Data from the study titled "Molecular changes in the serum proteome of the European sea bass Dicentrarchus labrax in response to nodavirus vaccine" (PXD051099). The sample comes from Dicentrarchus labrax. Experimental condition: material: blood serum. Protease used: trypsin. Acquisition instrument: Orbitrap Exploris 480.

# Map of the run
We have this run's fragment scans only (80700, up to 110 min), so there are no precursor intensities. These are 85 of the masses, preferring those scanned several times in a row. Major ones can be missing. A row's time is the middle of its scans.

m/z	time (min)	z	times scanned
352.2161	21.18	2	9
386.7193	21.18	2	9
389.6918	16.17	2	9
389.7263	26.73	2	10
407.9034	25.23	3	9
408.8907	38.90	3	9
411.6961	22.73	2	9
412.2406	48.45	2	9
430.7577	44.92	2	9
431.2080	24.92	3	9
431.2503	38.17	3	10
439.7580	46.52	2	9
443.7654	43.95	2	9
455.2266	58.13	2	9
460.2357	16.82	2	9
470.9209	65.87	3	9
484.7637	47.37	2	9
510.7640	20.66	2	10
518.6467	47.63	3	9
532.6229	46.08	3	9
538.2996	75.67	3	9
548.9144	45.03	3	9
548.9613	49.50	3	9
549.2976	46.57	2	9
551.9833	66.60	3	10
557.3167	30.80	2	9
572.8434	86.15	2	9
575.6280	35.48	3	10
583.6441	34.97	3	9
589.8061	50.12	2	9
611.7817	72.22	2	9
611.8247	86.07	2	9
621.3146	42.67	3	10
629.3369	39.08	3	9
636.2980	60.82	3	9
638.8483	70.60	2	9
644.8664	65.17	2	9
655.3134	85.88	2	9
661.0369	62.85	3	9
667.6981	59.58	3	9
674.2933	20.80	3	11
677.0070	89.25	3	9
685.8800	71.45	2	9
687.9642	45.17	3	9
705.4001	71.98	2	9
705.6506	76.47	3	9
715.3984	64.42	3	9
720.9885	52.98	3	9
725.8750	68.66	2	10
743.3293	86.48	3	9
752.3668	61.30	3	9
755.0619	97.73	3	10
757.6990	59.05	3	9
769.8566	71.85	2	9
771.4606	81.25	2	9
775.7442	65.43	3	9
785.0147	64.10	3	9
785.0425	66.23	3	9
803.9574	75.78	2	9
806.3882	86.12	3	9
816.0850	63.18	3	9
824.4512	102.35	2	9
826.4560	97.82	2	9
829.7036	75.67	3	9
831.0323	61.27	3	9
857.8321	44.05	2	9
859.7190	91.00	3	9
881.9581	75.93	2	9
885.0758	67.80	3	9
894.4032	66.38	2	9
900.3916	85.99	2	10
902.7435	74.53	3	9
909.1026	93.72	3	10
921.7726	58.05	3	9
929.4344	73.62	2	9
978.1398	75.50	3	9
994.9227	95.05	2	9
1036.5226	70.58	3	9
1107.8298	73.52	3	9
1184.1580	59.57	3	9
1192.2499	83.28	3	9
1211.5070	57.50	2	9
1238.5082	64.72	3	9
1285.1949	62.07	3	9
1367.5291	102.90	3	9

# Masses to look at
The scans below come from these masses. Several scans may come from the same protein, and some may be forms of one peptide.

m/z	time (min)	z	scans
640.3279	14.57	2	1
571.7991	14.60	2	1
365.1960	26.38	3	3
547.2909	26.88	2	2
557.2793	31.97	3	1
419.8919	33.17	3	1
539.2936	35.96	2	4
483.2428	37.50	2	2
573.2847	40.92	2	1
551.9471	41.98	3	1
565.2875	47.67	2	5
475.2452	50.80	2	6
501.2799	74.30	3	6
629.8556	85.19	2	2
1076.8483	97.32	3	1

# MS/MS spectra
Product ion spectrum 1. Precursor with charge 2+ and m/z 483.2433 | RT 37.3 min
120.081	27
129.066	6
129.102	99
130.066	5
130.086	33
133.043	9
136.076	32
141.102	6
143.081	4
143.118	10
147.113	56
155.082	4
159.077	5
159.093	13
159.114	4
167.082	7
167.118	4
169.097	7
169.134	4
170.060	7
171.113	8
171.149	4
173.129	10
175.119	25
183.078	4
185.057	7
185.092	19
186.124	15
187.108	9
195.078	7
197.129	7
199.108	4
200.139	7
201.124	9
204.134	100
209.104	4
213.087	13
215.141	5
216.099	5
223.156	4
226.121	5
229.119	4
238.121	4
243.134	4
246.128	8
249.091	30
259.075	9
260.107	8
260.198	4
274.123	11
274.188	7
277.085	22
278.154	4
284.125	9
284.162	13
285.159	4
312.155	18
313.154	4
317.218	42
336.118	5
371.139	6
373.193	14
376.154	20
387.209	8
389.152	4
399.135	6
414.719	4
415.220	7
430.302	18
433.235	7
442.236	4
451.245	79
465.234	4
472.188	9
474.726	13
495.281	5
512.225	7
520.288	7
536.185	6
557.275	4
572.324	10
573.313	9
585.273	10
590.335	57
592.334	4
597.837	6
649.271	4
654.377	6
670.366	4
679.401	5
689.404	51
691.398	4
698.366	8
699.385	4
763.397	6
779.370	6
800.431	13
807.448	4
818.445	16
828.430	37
Ions assigned:
* 129.102 = y1-H2O
* 130.086 = y1-NH3
* 133.043 = imm C(cam)
* 147.113 = y1
* 186.124 = y2-H2O
* 187.108 = y2-NH3
* 204.134 = y2
* 213.087 = b2-CH4SO
* 249.091 = a2
* 259.075 = b2-H2O
* 277.085 = b2
* 312.155 = b3-CH4SO
* 317.218 = y3
* 371.139 = internal EVC(cam)-H2O
* 373.193 = internal VC(cam)L
* 376.154 = b3
* 387.209 = internal C(cam)LL
* 389.152 = internal EVC(cam)
* 430.302 = y4
* 451.245 = precursor-CH4SO 2+
* 472.188 = b4-CH4SO
* 474.726 = precursor-NH3 2+
* 536.185 = b4
* 585.273 = b5-CH4SO
* 590.335 = y5
* 649.271 = b5
* 689.404 = y6
* 800.431 = y7-H2O
* 818.445 = y7
Match: M(ox)EVC(cam)LLGK (99%)
Protein: Plasma retinol-binding protein II (RETB1, E6ZHA0)

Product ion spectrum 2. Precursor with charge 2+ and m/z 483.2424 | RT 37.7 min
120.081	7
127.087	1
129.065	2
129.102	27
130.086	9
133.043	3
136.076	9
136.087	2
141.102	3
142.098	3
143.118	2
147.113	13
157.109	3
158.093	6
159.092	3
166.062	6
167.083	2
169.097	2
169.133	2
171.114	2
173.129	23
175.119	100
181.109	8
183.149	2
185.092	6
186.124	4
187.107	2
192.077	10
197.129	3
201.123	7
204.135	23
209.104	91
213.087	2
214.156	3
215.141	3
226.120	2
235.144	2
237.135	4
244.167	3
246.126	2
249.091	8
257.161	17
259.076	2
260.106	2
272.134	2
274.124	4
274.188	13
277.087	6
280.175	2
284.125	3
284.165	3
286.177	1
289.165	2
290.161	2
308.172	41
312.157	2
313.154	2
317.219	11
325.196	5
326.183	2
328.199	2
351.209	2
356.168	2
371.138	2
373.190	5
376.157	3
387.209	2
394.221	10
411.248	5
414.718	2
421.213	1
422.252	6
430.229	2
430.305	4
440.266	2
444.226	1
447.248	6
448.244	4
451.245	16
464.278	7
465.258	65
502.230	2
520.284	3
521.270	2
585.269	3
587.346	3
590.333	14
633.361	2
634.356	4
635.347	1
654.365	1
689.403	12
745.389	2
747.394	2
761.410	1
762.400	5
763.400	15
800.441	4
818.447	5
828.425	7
The same precursor as scan 1 and at about the same time. Shared peaks include that scan's b3, y1, y2, y3, y4, y5, y6 and y7.
Ions assigned:
* 129.102 = y1-H2O
* 130.086 = y1-NH3
* 133.043 = imm C(cam)
* 147.113 = y1
* 186.124 = y2-H2O
* 187.107 = y2-NH3
* 204.135 = y2
* 213.087 = b2-CH4SO
* 249.091 = a2
* 259.076 = b2-H2O
* 277.087 = b2
* 312.157 = b3-CH4SO
* 317.219 = y3
* 376.157 = b3
* 430.305 = y4
* 451.245 = precursor-CH4SO 2+
* 585.269 = b5-CH4SO
* 590.333 = y5
* 689.403 = y6
* 800.441 = y7-H2O
* 818.447 = y7
Match: M(ox)EVC(cam)LLGK (90%)
Protein: Plasma retinol-binding protein II (RETB1, E6ZHA0)

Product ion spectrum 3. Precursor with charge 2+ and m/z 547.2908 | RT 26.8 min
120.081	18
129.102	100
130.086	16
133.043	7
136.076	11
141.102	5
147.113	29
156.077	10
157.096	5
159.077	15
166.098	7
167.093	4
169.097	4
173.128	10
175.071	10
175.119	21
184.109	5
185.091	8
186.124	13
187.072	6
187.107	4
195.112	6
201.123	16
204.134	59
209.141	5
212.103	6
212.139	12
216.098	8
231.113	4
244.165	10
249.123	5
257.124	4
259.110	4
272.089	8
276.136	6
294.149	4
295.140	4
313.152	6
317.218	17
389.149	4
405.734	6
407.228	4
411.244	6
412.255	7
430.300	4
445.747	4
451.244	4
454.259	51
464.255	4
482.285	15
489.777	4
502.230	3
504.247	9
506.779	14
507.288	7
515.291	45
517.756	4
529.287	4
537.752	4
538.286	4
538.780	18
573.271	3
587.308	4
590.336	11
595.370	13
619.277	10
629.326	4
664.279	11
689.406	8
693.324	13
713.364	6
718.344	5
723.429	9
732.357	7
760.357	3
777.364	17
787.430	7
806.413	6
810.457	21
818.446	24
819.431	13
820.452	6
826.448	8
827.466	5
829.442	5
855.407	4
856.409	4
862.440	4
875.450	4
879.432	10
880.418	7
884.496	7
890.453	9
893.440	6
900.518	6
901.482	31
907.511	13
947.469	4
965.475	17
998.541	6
Relative to scan 1, this peptide measures about 128.10 Da heavier. The peaks in common include scan 1's y1, y2, y3, y4, y5, y6 and y7. Shifted by that mass: scan 1's b3 to 504.247 (b4 here), b4 to 664.279 (b5 here), b5 to 777.364 (b6 here).
Ions assigned:
* 129.102 = y1-H2O
* 130.086 = y1-NH3
* 133.043 = imm C(cam)
* 147.113 = y1
* 186.124 = y2-H2O
* 187.107 = y2-NH3
* 204.134 = y2
* 212.139 = b2-CH4SO
* 259.110 = b2-NH3
* 276.136 = b2
* 317.218 = y3
* 389.149 = internal EVC(cam)
* 430.300 = y4
* 502.230 = internal EVC(cam)L
* 504.247 = b4
* 515.291 = precursor-CH4SO 2+
* 538.286 = precursor-H2O 2+
* 538.780 = precursor-NH3 2+
* 590.336 = y5
* 664.279 = b5
* 689.406 = y6
* 713.364 = b6-CH4SO
* 777.364 = b6
* 818.446 = y7
* 826.448 = b7-CH4SO
* 890.453 = b7
* 901.482 = y8-CH4SO
* 947.469 = b8
* 965.475 = y8
Match: KM(ox)EVC(cam)LLGK (99%)
Protein: Plasma retinol-binding protein II (RETB1, E6ZHA0)

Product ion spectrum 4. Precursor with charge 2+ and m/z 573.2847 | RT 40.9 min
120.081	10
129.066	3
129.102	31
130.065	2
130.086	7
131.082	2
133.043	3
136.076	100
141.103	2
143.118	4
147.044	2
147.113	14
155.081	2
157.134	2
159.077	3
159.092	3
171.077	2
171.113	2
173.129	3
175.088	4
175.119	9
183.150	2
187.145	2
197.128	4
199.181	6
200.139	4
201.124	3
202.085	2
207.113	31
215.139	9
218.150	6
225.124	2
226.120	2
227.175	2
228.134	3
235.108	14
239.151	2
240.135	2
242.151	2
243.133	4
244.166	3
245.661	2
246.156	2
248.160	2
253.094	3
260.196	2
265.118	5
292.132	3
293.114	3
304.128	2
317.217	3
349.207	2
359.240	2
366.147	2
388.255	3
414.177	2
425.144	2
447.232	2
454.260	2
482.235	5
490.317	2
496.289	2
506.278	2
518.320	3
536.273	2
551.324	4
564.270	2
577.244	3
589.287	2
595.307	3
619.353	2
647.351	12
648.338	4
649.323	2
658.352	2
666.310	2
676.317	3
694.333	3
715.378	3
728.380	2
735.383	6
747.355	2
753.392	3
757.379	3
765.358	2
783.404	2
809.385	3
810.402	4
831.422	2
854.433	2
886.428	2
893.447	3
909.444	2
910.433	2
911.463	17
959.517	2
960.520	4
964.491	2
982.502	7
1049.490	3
Ions assigned:
* 129.066 = internal AG
* 129.102 = y1-H2O
* 130.086 = y1-NH3
* 131.082 = internal GT-CO
* 136.076 = imm Y
* 143.118 = internal AV-CO
* 147.113 = y1
* 159.077 = internal GT
* 159.092 = imm W
* 171.113 = internal AV
* 200.139 = y2-H2O
* 201.124 = y2-NH3
* 207.113 = a2
* 218.150 = y2
* 235.108 = b2
* 242.151 = internal AVA
* 292.132 = b3
* 304.128 = internal TW(ox)
* 317.217 = y3
* 366.147 = internal W(ox)Y
* 388.255 = y4
* 447.232 = y8-H2O 2+
* 551.324 = y5
* 577.244 = b5-H2O
* 753.392 = y6
* 854.433 = y7
* 893.447 = y8-H2O
* 911.463 = y8
* 964.491 = y9-H2O
* 982.502 = y9
Match: YAGTW(ox)YAVAK (90%)
Protein: Plasma retinol-binding protein II (RETB1, E6ZHA0)

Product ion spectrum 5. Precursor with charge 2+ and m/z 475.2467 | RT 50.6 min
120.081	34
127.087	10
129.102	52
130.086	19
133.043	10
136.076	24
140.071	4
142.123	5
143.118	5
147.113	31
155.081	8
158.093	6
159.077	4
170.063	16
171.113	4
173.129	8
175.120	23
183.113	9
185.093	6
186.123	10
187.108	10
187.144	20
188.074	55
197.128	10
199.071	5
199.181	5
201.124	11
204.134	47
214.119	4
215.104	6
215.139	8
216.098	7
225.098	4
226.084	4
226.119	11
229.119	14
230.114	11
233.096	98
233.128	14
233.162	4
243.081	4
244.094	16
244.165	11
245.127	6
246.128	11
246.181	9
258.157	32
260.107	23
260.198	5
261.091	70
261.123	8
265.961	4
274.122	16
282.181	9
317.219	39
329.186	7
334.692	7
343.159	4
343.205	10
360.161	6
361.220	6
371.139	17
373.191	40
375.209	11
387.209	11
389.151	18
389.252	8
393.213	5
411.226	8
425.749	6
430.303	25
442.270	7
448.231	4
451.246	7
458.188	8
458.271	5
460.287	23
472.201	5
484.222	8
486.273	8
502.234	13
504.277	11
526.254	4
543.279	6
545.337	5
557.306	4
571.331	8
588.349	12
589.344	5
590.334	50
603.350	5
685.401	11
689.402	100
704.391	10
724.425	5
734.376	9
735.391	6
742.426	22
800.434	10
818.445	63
Against scan 2, this peptide measures about 15.99 Da lighter. Recurring here: scan 2's y1, y2, y3, y4, y5, y6 and y7. Moved by the same mass: scan 2's b2 to 261.091, b3 to 360.161.
Ions assigned:
* 129.102 = y1-H2O
* 130.086 = y1-NH3
* 133.043 = imm C(cam)
* 147.113 = y1
* 186.123 = y2-H2O
* 187.108 = y2-NH3
* 204.134 = y2
* 233.096 = a2
* 243.081 = b2-H2O
* 261.091 = b2
* 317.219 = y3
* 360.161 = b3
* 371.139 = internal EVC(cam)-H2O
* 373.191 = internal VC(cam)L
* 387.209 = internal C(cam)LL
* 389.151 = internal EVC(cam)
* 430.303 = y4
* 486.273 = internal VC(cam)LL
* 502.234 = internal EVC(cam)L
* 590.334 = y5
* 689.402 = y6
* 800.434 = y7-H2O
* 818.445 = y7
Match: MEVC(cam)LLGK (99%)
Protein: Plasma retinol-binding protein II (RETB1, E6ZHA0)

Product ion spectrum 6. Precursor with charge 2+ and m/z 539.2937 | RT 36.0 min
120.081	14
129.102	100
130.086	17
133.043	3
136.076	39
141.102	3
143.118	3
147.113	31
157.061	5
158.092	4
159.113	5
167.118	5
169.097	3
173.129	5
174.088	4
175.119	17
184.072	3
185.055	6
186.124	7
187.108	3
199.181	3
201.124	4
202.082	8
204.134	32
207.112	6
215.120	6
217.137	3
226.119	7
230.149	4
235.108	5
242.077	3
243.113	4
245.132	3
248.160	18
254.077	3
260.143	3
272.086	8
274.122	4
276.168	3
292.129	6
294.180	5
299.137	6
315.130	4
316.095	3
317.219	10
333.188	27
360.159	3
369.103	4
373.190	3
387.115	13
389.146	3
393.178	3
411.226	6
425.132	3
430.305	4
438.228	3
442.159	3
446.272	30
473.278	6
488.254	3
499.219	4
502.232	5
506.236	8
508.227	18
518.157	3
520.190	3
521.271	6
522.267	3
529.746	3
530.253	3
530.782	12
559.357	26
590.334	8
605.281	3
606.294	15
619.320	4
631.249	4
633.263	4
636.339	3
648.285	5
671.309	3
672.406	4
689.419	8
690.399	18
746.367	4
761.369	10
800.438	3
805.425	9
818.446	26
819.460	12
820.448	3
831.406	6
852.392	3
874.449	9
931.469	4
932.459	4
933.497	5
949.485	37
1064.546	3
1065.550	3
Compared with scan 3, the neutral mass is about 15.99 Da lighter. The peaks in common include that scan's y1, y2, y3, y4, y5 and y7. Moved by the same mass: that scan's b2 to 260.143, b4 to 488.254, b5 to 648.285, b6 to 761.369, b7 to 874.449.
Ions assigned:
* 129.102 = y1-H2O
* 130.086 = y1-NH3
* 133.043 = imm C(cam)
* 147.113 = y1
* 186.124 = y2-H2O
* 187.108 = y2-NH3
* 204.134 = y2
* 243.113 = b2-NH3
* 260.143 = b2
* 317.219 = y3
* 360.159 = internal MEV
* 373.190 = internal VC(cam)L
* 389.146 = internal EVC(cam)
* 430.305 = y4
* 488.254 = b4
* 502.232 = internal EVC(cam)L
* 520.190 = internal MEVC(cam)
* 530.782 = precursor-NH3 2+
* 590.334 = y5
* 648.285 = b5
* 761.369 = b6
* 800.438 = y7-H2O
* 818.446 = y7
* 874.449 = b7
* 931.469 = b8
* 932.459 = y8-NH3
* 949.485 = y8
Match: KMEVC(cam)LLGK (99%)
Protein: Plasma retinol-binding protein II (RETB1, E6ZHA0)

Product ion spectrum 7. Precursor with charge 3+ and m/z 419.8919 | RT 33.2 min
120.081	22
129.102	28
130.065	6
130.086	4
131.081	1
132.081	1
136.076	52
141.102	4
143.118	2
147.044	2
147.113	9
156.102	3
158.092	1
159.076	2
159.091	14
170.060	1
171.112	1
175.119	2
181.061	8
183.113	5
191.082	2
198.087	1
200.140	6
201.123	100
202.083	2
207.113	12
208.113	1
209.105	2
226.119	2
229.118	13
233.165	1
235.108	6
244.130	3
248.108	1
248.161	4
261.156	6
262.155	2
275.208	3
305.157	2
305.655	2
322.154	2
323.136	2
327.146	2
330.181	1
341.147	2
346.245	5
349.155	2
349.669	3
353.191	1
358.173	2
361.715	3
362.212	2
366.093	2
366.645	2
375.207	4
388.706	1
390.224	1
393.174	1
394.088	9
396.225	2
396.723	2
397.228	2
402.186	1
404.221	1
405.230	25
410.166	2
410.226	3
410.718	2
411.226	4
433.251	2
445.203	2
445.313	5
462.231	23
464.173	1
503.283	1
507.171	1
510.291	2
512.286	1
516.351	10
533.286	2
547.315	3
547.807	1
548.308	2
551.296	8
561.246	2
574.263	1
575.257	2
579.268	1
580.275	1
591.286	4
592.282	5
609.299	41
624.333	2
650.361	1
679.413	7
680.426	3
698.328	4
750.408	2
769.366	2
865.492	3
Relative to scan 4, this peptide measures about 112.10 Da heavier. The peaks in common include scan 4's b2 and y1. Shifted by that mass: scan 4's y6 to 865.492 (y7 here).
Ions assigned:
* 129.102 = y1-H2O
* 130.086 = y1-NH3
* 136.076 = imm Y
* 147.113 = y1
* 159.091 = imm W
* 207.113 = a2
* 208.113 = a2 isotope
* 235.108 = b2
* 275.208 = y2
* 346.245 = y3
* 393.174 = b4
* 433.251 = y7 2+
* 445.313 = y4
* 503.283 = y9-H2O 2+
* 512.286 = y9 2+
* 516.351 = y5
* 547.807 = y10 2+
* 548.308 = y10 2+ isotope
* 561.246 = b5-H2O
* 679.413 = y6
* 865.492 = y7
Match: YAGTWYAVAKK (99%)
Protein: Plasma retinol-binding protein II (RETB1, E6ZHA0)

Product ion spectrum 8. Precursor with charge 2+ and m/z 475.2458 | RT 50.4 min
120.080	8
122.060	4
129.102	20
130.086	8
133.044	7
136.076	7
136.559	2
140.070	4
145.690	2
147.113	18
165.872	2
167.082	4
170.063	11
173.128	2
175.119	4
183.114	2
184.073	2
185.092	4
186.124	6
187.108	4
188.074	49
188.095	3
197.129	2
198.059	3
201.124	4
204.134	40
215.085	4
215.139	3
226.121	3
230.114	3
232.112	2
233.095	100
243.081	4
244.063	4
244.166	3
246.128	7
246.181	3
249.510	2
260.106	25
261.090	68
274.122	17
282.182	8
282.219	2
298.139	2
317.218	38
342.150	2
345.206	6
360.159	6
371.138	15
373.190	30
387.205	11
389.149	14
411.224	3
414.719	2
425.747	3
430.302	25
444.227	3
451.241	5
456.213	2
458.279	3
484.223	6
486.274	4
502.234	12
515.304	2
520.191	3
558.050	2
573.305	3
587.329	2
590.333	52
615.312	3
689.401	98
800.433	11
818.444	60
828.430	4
The same precursor as scan 5 and at about the same time. Recurring here: scan 5's b3, y1, y2, y3, y4, y5, y6 and y7.
Ions assigned:
* 129.102 = y1-H2O
* 130.086 = y1-NH3
* 133.044 = imm C(cam)
* 147.113 = y1
* 186.124 = y2-H2O
* 187.108 = y2-NH3
* 204.134 = y2
* 232.112 = internal VC(cam)-CO
* 233.095 = a2
* 243.081 = b2-H2O
* 246.128 = internal C(cam)L-CO
* 260.106 = internal VC(cam)
* 261.090 = b2
* 274.122 = internal C(cam)L
* 317.218 = y3
* 342.150 = b3-H2O
* 345.206 = y6 2+
* 360.159 = b3
* 371.138 = internal EVC(cam)-H2O
* 373.190 = internal VC(cam)L
* 387.205 = internal C(cam)LL
* 389.149 = internal EVC(cam)
* 430.302 = y4
* 444.227 = internal C(cam)LLG
* 486.274 = internal VC(cam)LL
* 502.234 = internal EVC(cam)L
* 520.191 = b4
* 573.305 = y5-NH3
* 590.333 = y5
* 689.401 = y6
* 800.433 = y7-H2O
* 818.444 = y7
Match: MEVC(cam)LLGK (99%)
Protein: Plasma retinol-binding protein II (RETB1, E6ZHA0)

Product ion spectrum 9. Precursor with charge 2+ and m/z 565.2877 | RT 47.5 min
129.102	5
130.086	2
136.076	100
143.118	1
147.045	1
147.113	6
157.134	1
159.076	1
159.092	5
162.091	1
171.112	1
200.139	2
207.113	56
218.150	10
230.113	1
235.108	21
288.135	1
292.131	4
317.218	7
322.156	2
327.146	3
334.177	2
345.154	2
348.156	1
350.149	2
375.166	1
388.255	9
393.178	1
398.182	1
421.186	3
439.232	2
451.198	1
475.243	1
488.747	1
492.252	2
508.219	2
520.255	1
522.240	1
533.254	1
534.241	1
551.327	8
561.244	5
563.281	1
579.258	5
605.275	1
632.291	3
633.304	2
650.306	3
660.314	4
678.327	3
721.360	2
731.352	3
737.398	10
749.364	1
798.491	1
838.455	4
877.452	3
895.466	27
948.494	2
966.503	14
Compared with scan 4, the neutral mass is about 15.99 Da lighter. The peaks in common include scan 4's b2, b3, y1, y2, y3 and y4. Moved by the same mass: scan 4's y6 to 737.398, y7 to 838.455, y8 to 895.466, y9 to 966.503.
Ions assigned:
* 129.102 = y1-H2O
* 130.086 = y1-NH3
* 136.076 = imm Y
* 143.118 = internal AV-CO
* 147.113 = y1
* 159.076 = internal GT
* 159.092 = imm W
* 171.112 = internal AV
* 200.139 = y2-H2O
* 207.113 = a2
* 218.150 = y2
* 230.113 = internal AGT
* 235.108 = b2
* 288.135 = internal TW
* 292.131 = b3
* 317.218 = y3
* 322.156 = internal WY-CO
* 327.146 = internal GTW-H2O
* 334.177 = internal YAV
* 345.154 = internal GTW
* 350.149 = internal WY
* 375.166 = b4-H2O
* 388.255 = y4
* 393.178 = b4
* 421.186 = internal WYA
* 439.232 = y8-H2O 2+
* 451.198 = internal TWY
* 475.243 = y9-NH3 2+
* 508.219 = internal GTWY
* 520.255 = internal WYAV
* 561.244 = b5-H2O
* 579.258 = b5
* 737.398 = y6
* 838.455 = y7
* 877.452 = y8-H2O
* 895.466 = y8
* 948.494 = y9-H2O
* 966.503 = y9
Match: YAGTWYAVAK (99%)
Protein: Plasma retinol-binding protein II (RETB1, E6ZHA0)

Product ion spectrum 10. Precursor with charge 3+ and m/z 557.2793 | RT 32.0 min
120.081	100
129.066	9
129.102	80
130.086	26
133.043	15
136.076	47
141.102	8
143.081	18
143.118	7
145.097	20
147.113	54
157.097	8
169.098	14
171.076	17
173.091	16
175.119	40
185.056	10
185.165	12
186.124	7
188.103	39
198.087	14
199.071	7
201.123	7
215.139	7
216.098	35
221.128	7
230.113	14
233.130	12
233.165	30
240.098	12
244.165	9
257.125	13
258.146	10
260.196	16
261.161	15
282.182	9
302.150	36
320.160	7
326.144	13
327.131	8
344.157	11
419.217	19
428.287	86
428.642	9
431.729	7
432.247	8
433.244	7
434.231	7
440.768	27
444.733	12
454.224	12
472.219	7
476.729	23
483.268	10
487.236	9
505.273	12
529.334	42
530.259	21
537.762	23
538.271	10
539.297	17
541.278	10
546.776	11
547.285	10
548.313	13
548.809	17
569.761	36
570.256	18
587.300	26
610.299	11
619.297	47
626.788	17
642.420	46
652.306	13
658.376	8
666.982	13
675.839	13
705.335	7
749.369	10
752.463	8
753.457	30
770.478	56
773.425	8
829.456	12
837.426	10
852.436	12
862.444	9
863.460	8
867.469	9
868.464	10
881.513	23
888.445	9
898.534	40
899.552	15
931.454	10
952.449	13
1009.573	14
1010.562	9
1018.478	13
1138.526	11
Ions assigned:
* 120.081 = imm F
* 145.097 = a2
* 173.091 = b2
* 175.119 = y1
* 230.113 = internal ASA
* 302.150 = b3-H2O
* 320.160 = b3
* 419.217 = y8 2+
* 433.244 = b4
* 444.733 = y9-CH4SO 2+
* 476.729 = y9 2+
* 505.273 = y5
* 537.762 = y11-CH4SO 2+
* 569.761 = y11 2+
* 587.300 = y12-CH4SO 2+
* 610.299 = y12-H2O 2+
* 619.297 = y12 2+
* 652.306 = y6
* 675.839 = y13 2+
* 749.369 = y14 2+
* 773.425 = y8-CH4SO
* 837.426 = y8
* 952.449 = y9
* 1138.526 = y11
Match: ATFIVGEDGKM(ox)TASAR (99%)
Protein: Plasma retinol-binding protein II (RETB1, E6ZHA0)
Probably co-isolated: NTQQLTPAIK (2+), giving y1 147.113, b2 216.098, y2 260.196, b3 344.157, y4 428.287, b4 472.219, y5 529.334, y6 642.420, y7 770.478, y8 898.534

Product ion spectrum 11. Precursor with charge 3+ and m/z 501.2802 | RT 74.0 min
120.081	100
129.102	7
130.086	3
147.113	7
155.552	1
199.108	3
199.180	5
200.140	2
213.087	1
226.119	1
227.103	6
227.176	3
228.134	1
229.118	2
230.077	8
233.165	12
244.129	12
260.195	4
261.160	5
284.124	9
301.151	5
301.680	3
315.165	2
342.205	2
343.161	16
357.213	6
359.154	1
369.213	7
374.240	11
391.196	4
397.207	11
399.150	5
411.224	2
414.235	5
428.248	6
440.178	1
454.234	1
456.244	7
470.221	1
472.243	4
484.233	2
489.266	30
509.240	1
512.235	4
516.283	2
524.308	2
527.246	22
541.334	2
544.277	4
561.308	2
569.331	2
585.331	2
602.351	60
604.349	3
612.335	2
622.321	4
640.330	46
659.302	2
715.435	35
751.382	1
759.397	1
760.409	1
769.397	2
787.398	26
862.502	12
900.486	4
Ions assigned:
* 120.081 = imm F
* 129.102 = y1-H2O
* 130.086 = y1-NH3
* 147.113 = y1
* 199.180 = internal LL-CO
* 200.140 = internal NI-CO
* 213.087 = internal DP
* 226.119 = b2-H2O
* 227.103 = b2-NH3
* 227.176 = internal LL
* 228.134 = internal NI
* 229.118 = internal LD
* 230.077 = internal DN
* 233.165 = internal LF-CO
* 244.129 = b2
* 260.195 = y2
* 261.160 = internal LF
* 284.124 = internal PEG
* 301.680 = y5 2+
* 342.205 = internal LLD
* 343.161 = internal LDN
* 357.213 = y3-NH3
* 374.240 = y3
* 397.207 = internal PEGL
* 399.150 = internal DPEG
* 456.244 = internal LLDN
* 470.221 = b4
* 472.243 = y4-NH3
* 489.266 = y4
* 509.240 = b5-H2O
* 527.246 = b5
* 544.277 = internal PEGLF
* 602.351 = y5
* 612.335 = a6
* 622.321 = b6-H2O
* 640.330 = b6
* 715.435 = y6
* 787.398 = b7
* 862.502 = y7
* 900.486 = b8
Match: KDPEGLFLLDNIK (99%)
Protein: Plasma retinol-binding protein II (RETB1, E6ZHA0)

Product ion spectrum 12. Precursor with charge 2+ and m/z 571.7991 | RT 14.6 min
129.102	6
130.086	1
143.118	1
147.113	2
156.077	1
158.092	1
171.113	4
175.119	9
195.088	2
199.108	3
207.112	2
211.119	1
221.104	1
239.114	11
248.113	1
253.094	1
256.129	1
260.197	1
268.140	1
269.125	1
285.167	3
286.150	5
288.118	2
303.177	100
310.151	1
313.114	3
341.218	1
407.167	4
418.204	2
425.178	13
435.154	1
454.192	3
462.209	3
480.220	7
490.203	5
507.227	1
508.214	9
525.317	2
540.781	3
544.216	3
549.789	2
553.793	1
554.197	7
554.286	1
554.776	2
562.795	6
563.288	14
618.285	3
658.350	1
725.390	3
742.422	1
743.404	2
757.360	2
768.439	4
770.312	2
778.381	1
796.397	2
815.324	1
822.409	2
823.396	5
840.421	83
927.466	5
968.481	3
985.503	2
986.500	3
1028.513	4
Ions assigned:
* 158.092 = y1-NH3
* 171.113 = a2
* 175.119 = y1
* 199.108 = b2
* 256.129 = b3
* 285.167 = y2-H2O
* 286.150 = y2-NH3
* 303.177 = y2
* 418.204 = y3
* 525.317 = b5
* 562.795 = precursor-H2O 2+
* 563.288 = precursor-NH3 2+
* 618.285 = y5
* 725.390 = b7
* 757.360 = y6-NH3
* 822.409 = b8-H2O
* 823.396 = b8-NH3
* 840.421 = b8
* 927.466 = y8-NH3
* 968.481 = b9
* 1028.513 = y9-NH3
Match: PTGLRAEDQR (99%)
Protein: Plasma retinol-binding protein II (RETB1, E6ZHA0)

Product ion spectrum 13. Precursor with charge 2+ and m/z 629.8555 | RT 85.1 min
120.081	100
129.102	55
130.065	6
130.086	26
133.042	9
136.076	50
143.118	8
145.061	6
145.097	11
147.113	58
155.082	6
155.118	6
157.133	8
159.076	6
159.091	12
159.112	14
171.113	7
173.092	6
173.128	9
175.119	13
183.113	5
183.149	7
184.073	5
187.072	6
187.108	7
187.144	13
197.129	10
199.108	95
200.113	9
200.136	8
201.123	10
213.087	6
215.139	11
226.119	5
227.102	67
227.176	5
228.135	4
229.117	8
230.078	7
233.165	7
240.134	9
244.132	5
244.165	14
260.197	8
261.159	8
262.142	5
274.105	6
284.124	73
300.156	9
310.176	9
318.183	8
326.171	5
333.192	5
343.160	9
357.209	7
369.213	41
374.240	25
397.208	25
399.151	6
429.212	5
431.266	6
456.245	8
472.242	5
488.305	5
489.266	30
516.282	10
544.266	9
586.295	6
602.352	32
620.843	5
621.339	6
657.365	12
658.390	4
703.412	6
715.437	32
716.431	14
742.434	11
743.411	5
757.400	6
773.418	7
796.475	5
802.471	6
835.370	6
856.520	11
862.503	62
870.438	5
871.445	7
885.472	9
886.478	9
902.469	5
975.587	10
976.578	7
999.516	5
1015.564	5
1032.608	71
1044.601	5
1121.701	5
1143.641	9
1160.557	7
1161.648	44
Against scan 11, the neutral mass is about 243.12 Da lighter. Recurring here: scan 11's y1, y2, y3, y4, y5, y6 and y7. Shifted by that mass: that scan's b4 to 227.102 (b2 here), b5 to 284.124 (b3 here), b6 to 397.208 (b4 here), b8 to 657.365 (b6 here).
Ions assigned:
* 120.081 = imm F
* 129.102 = y1-H2O
* 130.086 = y1-NH3
* 143.118 = internal GL-CO
* 147.113 = y1
* 159.076 = internal EG-CO
* 171.113 = internal GL
* 187.072 = internal EG
* 199.108 = a2
* 200.113 = a2 isotope
* 201.123 = internal LD-CO
* 227.102 = b2
* 227.176 = internal LL
* 228.135 = internal NI
* 229.117 = internal LD
* 230.078 = internal DN
* 233.165 = internal LF-CO
* 260.197 = y2
* 261.159 = internal LF
* 284.124 = b3
* 300.156 = internal EGL
* 318.183 = internal GLF
* 343.160 = internal LDN
* 369.213 = a4
* 374.240 = y3
* 397.208 = b4
* 431.266 = internal GLFL
* 456.245 = internal LLDN
* 472.242 = y4-NH3
* 489.266 = y4
* 602.352 = y5
* 621.339 = precursor-NH3 2+
* 657.365 = b6
* 715.437 = y6
* 862.503 = y7
* 885.472 = b8
* 886.478 = b8 isotope
* 975.587 = y8
* 999.516 = b9
* 1032.608 = y9
* 1143.641 = y10-H2O
* 1161.648 = y10
Match: PEGLFLLDNIK (99%)
Protein: Plasma retinol-binding protein II (RETB1, E6ZHA0)

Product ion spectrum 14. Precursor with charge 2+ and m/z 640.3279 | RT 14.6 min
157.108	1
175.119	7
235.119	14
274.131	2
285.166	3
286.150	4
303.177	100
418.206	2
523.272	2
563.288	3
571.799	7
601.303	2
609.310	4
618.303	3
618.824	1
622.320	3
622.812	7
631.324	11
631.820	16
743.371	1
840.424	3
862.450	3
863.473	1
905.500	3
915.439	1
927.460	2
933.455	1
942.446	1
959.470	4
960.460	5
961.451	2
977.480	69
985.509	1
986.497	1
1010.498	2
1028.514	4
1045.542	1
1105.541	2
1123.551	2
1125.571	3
Compared with scan 12, this peptide measures about 137.06 Da heavier. The peaks in common include that scan's y1, y2 and y3. Moved by the same mass: that scan's b7 to 862.450 (b8 here), b8 to 977.480 (b9 here), b9 to 1105.541 (b10 here).
Ions assigned:
* 157.108 = y1-H2O
* 175.119 = y1
* 235.119 = b2
* 285.166 = y2-H2O
* 286.150 = y2-NH3
* 303.177 = y2
* 418.206 = y3
* 523.272 = y9 2+
* 563.288 = y10-NH3 2+
* 571.799 = y10 2+
* 631.324 = precursor-H2O 2+
* 631.820 = precursor-NH3 2+
* 862.450 = b8
* 927.460 = y8-NH3
* 959.470 = b9-H2O
* 960.460 = b9-NH3
* 977.480 = b9
* 1028.514 = y9-NH3
* 1045.542 = y9
* 1105.541 = b10
* 1125.571 = y10-NH3
Match: HPTGLRAEDQR (99%)
Protein: Plasma retinol-binding protein II (RETB1, E6ZHA0)

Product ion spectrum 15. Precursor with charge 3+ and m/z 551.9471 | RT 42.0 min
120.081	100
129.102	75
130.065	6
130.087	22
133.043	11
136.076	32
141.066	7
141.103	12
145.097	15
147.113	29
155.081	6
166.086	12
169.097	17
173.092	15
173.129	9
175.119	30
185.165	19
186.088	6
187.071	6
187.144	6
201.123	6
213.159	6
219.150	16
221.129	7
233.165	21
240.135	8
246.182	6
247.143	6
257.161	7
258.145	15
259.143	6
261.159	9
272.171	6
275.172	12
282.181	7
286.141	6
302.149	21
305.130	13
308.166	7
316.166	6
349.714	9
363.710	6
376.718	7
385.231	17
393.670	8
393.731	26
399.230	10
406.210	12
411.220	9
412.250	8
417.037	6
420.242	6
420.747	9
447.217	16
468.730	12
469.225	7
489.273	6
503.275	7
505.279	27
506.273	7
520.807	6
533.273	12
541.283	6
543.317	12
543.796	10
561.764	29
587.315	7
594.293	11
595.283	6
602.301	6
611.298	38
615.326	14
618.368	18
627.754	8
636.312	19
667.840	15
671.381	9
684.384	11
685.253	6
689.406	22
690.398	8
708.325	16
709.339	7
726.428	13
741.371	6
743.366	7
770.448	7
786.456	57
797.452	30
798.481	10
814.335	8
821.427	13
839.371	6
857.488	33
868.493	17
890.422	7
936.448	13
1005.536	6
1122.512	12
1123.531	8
Relative to scan 10, the neutral mass is about 16.00 Da lighter. Shared peaks include scan 10's b2, y1 and y5. Moved by the same mass, divided by the ion's charge: scan 10's y6 to 636.312, y8 to 821.427, y8 2+ to 411.220, y9 to 936.448, y9 2+ to 468.730.
Ions assigned:
* 120.081 = imm F
* 145.097 = a2
* 155.081 = b2-H2O
* 173.092 = b2
* 175.119 = y1
* 286.141 = internal VGE
* 302.149 = b3-H2O
* 316.166 = y3-NH3
* 411.220 = y8 2+
* 468.730 = y9 2+
* 505.279 = y5
* 561.764 = y11 2+
* 602.301 = y12-H2O 2+
* 611.298 = y12 2+
* 636.312 = y6
* 667.840 = y13 2+
* 741.371 = y14 2+
* 821.427 = y8
* 890.422 = b9
* 936.448 = y9
* 1122.512 = y11
Match: ATFIVGEDGKMTASAR (99%)
Protein: Plasma retinol-binding protein II (RETB1, E6ZHA0)

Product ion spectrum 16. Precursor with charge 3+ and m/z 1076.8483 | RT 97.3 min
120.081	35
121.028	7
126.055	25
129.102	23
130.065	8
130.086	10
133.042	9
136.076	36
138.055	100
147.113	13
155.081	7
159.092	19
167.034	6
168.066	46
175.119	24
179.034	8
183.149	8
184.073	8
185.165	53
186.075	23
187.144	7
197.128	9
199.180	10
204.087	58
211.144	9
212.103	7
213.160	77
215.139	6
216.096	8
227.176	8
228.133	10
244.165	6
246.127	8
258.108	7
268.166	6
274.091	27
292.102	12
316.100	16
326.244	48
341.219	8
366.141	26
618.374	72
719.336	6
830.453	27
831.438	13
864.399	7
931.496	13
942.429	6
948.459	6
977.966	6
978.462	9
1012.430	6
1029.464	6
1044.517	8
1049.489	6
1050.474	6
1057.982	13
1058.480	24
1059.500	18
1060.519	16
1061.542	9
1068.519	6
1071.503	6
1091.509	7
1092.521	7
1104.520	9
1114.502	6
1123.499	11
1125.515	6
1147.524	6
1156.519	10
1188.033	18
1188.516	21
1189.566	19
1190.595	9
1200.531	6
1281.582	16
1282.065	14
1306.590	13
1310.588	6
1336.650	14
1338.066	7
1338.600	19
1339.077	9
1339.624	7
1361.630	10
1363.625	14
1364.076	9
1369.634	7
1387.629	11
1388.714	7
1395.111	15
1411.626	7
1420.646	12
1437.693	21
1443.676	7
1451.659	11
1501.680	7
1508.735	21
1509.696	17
Ions assigned:
* 120.081 = imm F
* 133.042 = imm C(cam)
* 159.092 = imm W
* 175.119 = y1
* 185.165 = a2
* 213.160 = b2
* 326.244 = b3
* 341.219 = internal ILN
* 618.374 = y5
* 830.453 = y7
* 931.496 = y8
* 977.966 = y17 2+
* 978.462 = y17 2+ isotope
* 1057.982 = y18 2+
* 1058.480 = y18 2+ isotope
* 1114.502 = y19-H2O 2+
* 1123.499 = y19 2+
* 1188.033 = y20 2+
* 1189.566 = y10
* 1336.650 = y11
* 1338.066 = y22 2+
* 1395.111 = y23 2+
* 1437.693 = y12
* 1451.659 = y24 2+
* 1508.735 = y13
Match: VIILNNWEMC(cam)ADM(ox)LATFEETPDPAKFR selected as M+1 (98%)
Protein: Plasma retinol-binding protein II (RETB1, E6ZHA0)

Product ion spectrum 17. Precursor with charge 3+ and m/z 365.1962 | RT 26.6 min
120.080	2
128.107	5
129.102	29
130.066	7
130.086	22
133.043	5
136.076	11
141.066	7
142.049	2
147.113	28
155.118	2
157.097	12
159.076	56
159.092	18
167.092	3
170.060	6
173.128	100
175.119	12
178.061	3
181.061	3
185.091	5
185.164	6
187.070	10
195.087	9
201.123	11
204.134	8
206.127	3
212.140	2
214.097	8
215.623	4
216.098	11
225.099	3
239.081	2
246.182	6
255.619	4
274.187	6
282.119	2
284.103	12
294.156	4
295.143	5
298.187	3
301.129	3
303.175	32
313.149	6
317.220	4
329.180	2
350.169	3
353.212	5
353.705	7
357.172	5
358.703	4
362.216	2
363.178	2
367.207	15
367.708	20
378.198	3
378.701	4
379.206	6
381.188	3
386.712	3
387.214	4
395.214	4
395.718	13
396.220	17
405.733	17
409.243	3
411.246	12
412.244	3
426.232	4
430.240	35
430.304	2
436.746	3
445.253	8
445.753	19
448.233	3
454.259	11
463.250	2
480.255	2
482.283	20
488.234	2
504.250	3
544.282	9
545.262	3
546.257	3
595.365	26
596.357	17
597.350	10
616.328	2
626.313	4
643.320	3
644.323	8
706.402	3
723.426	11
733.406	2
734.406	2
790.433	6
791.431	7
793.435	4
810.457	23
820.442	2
The same neutral mass as scan 3, in a different charge state and at about the same time. Recurring here: that scan's b4, y1, y2, y3 and y4.
Ions assigned:
* 129.102 = y1-H2O
* 130.086 = y1-NH3
* 133.043 = imm C(cam)
* 147.113 = y1
* 204.134 = y2
* 212.140 = b2-CH4SO
* 317.220 = y3
* 430.304 = y4
* 504.250 = b4
Match: KM(ox)EVC(cam)LLGK (90%)
Protein: Plasma retinol-binding protein II (RETB1, E6ZHA0)

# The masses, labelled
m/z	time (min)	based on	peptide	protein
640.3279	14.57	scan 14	HPTGLRAEDQR	RETB1
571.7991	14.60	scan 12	PTGLRAEDQR	RETB1
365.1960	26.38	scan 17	KM(ox)EVC(cam)LLGK	RETB1
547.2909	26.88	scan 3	KM(ox)EVC(cam)LLGK	RETB1
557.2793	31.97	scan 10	ATFIVGEDGKM(ox)TASAR	RETB1
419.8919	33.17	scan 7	YAGTWYAVAKK	RETB1
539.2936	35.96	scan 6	KMEVC(cam)LLGK	RETB1
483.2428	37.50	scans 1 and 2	M(ox)EVC(cam)LLGK	RETB1
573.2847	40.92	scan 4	YAGTW(ox)YAVAK	RETB1
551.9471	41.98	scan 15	ATFIVGEDGKMTASAR	RETB1
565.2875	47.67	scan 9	YAGTWYAVAK	RETB1
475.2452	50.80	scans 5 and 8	MEVC(cam)LLGK	RETB1
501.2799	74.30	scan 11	KDPEGLFLLDNIK	RETB1
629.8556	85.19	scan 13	PEGLFLLDNIK	RETB1
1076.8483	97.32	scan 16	VIILNNWEMC(cam)ADM(ox)LATFEETPDPAKFR selected as M+1	RETB1

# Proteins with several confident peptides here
- Scans 1, 2, 3, 4, 5, 6, 7, 8, 9, 10, 11, 12, 13, 14, 15, 16 and 17: 10 peptides of Plasma retinol-binding protein II (RETB1, E6ZHA0). These scans cover residues 35-73, 76-102, 155-165 and 171-179 of its 198 residues.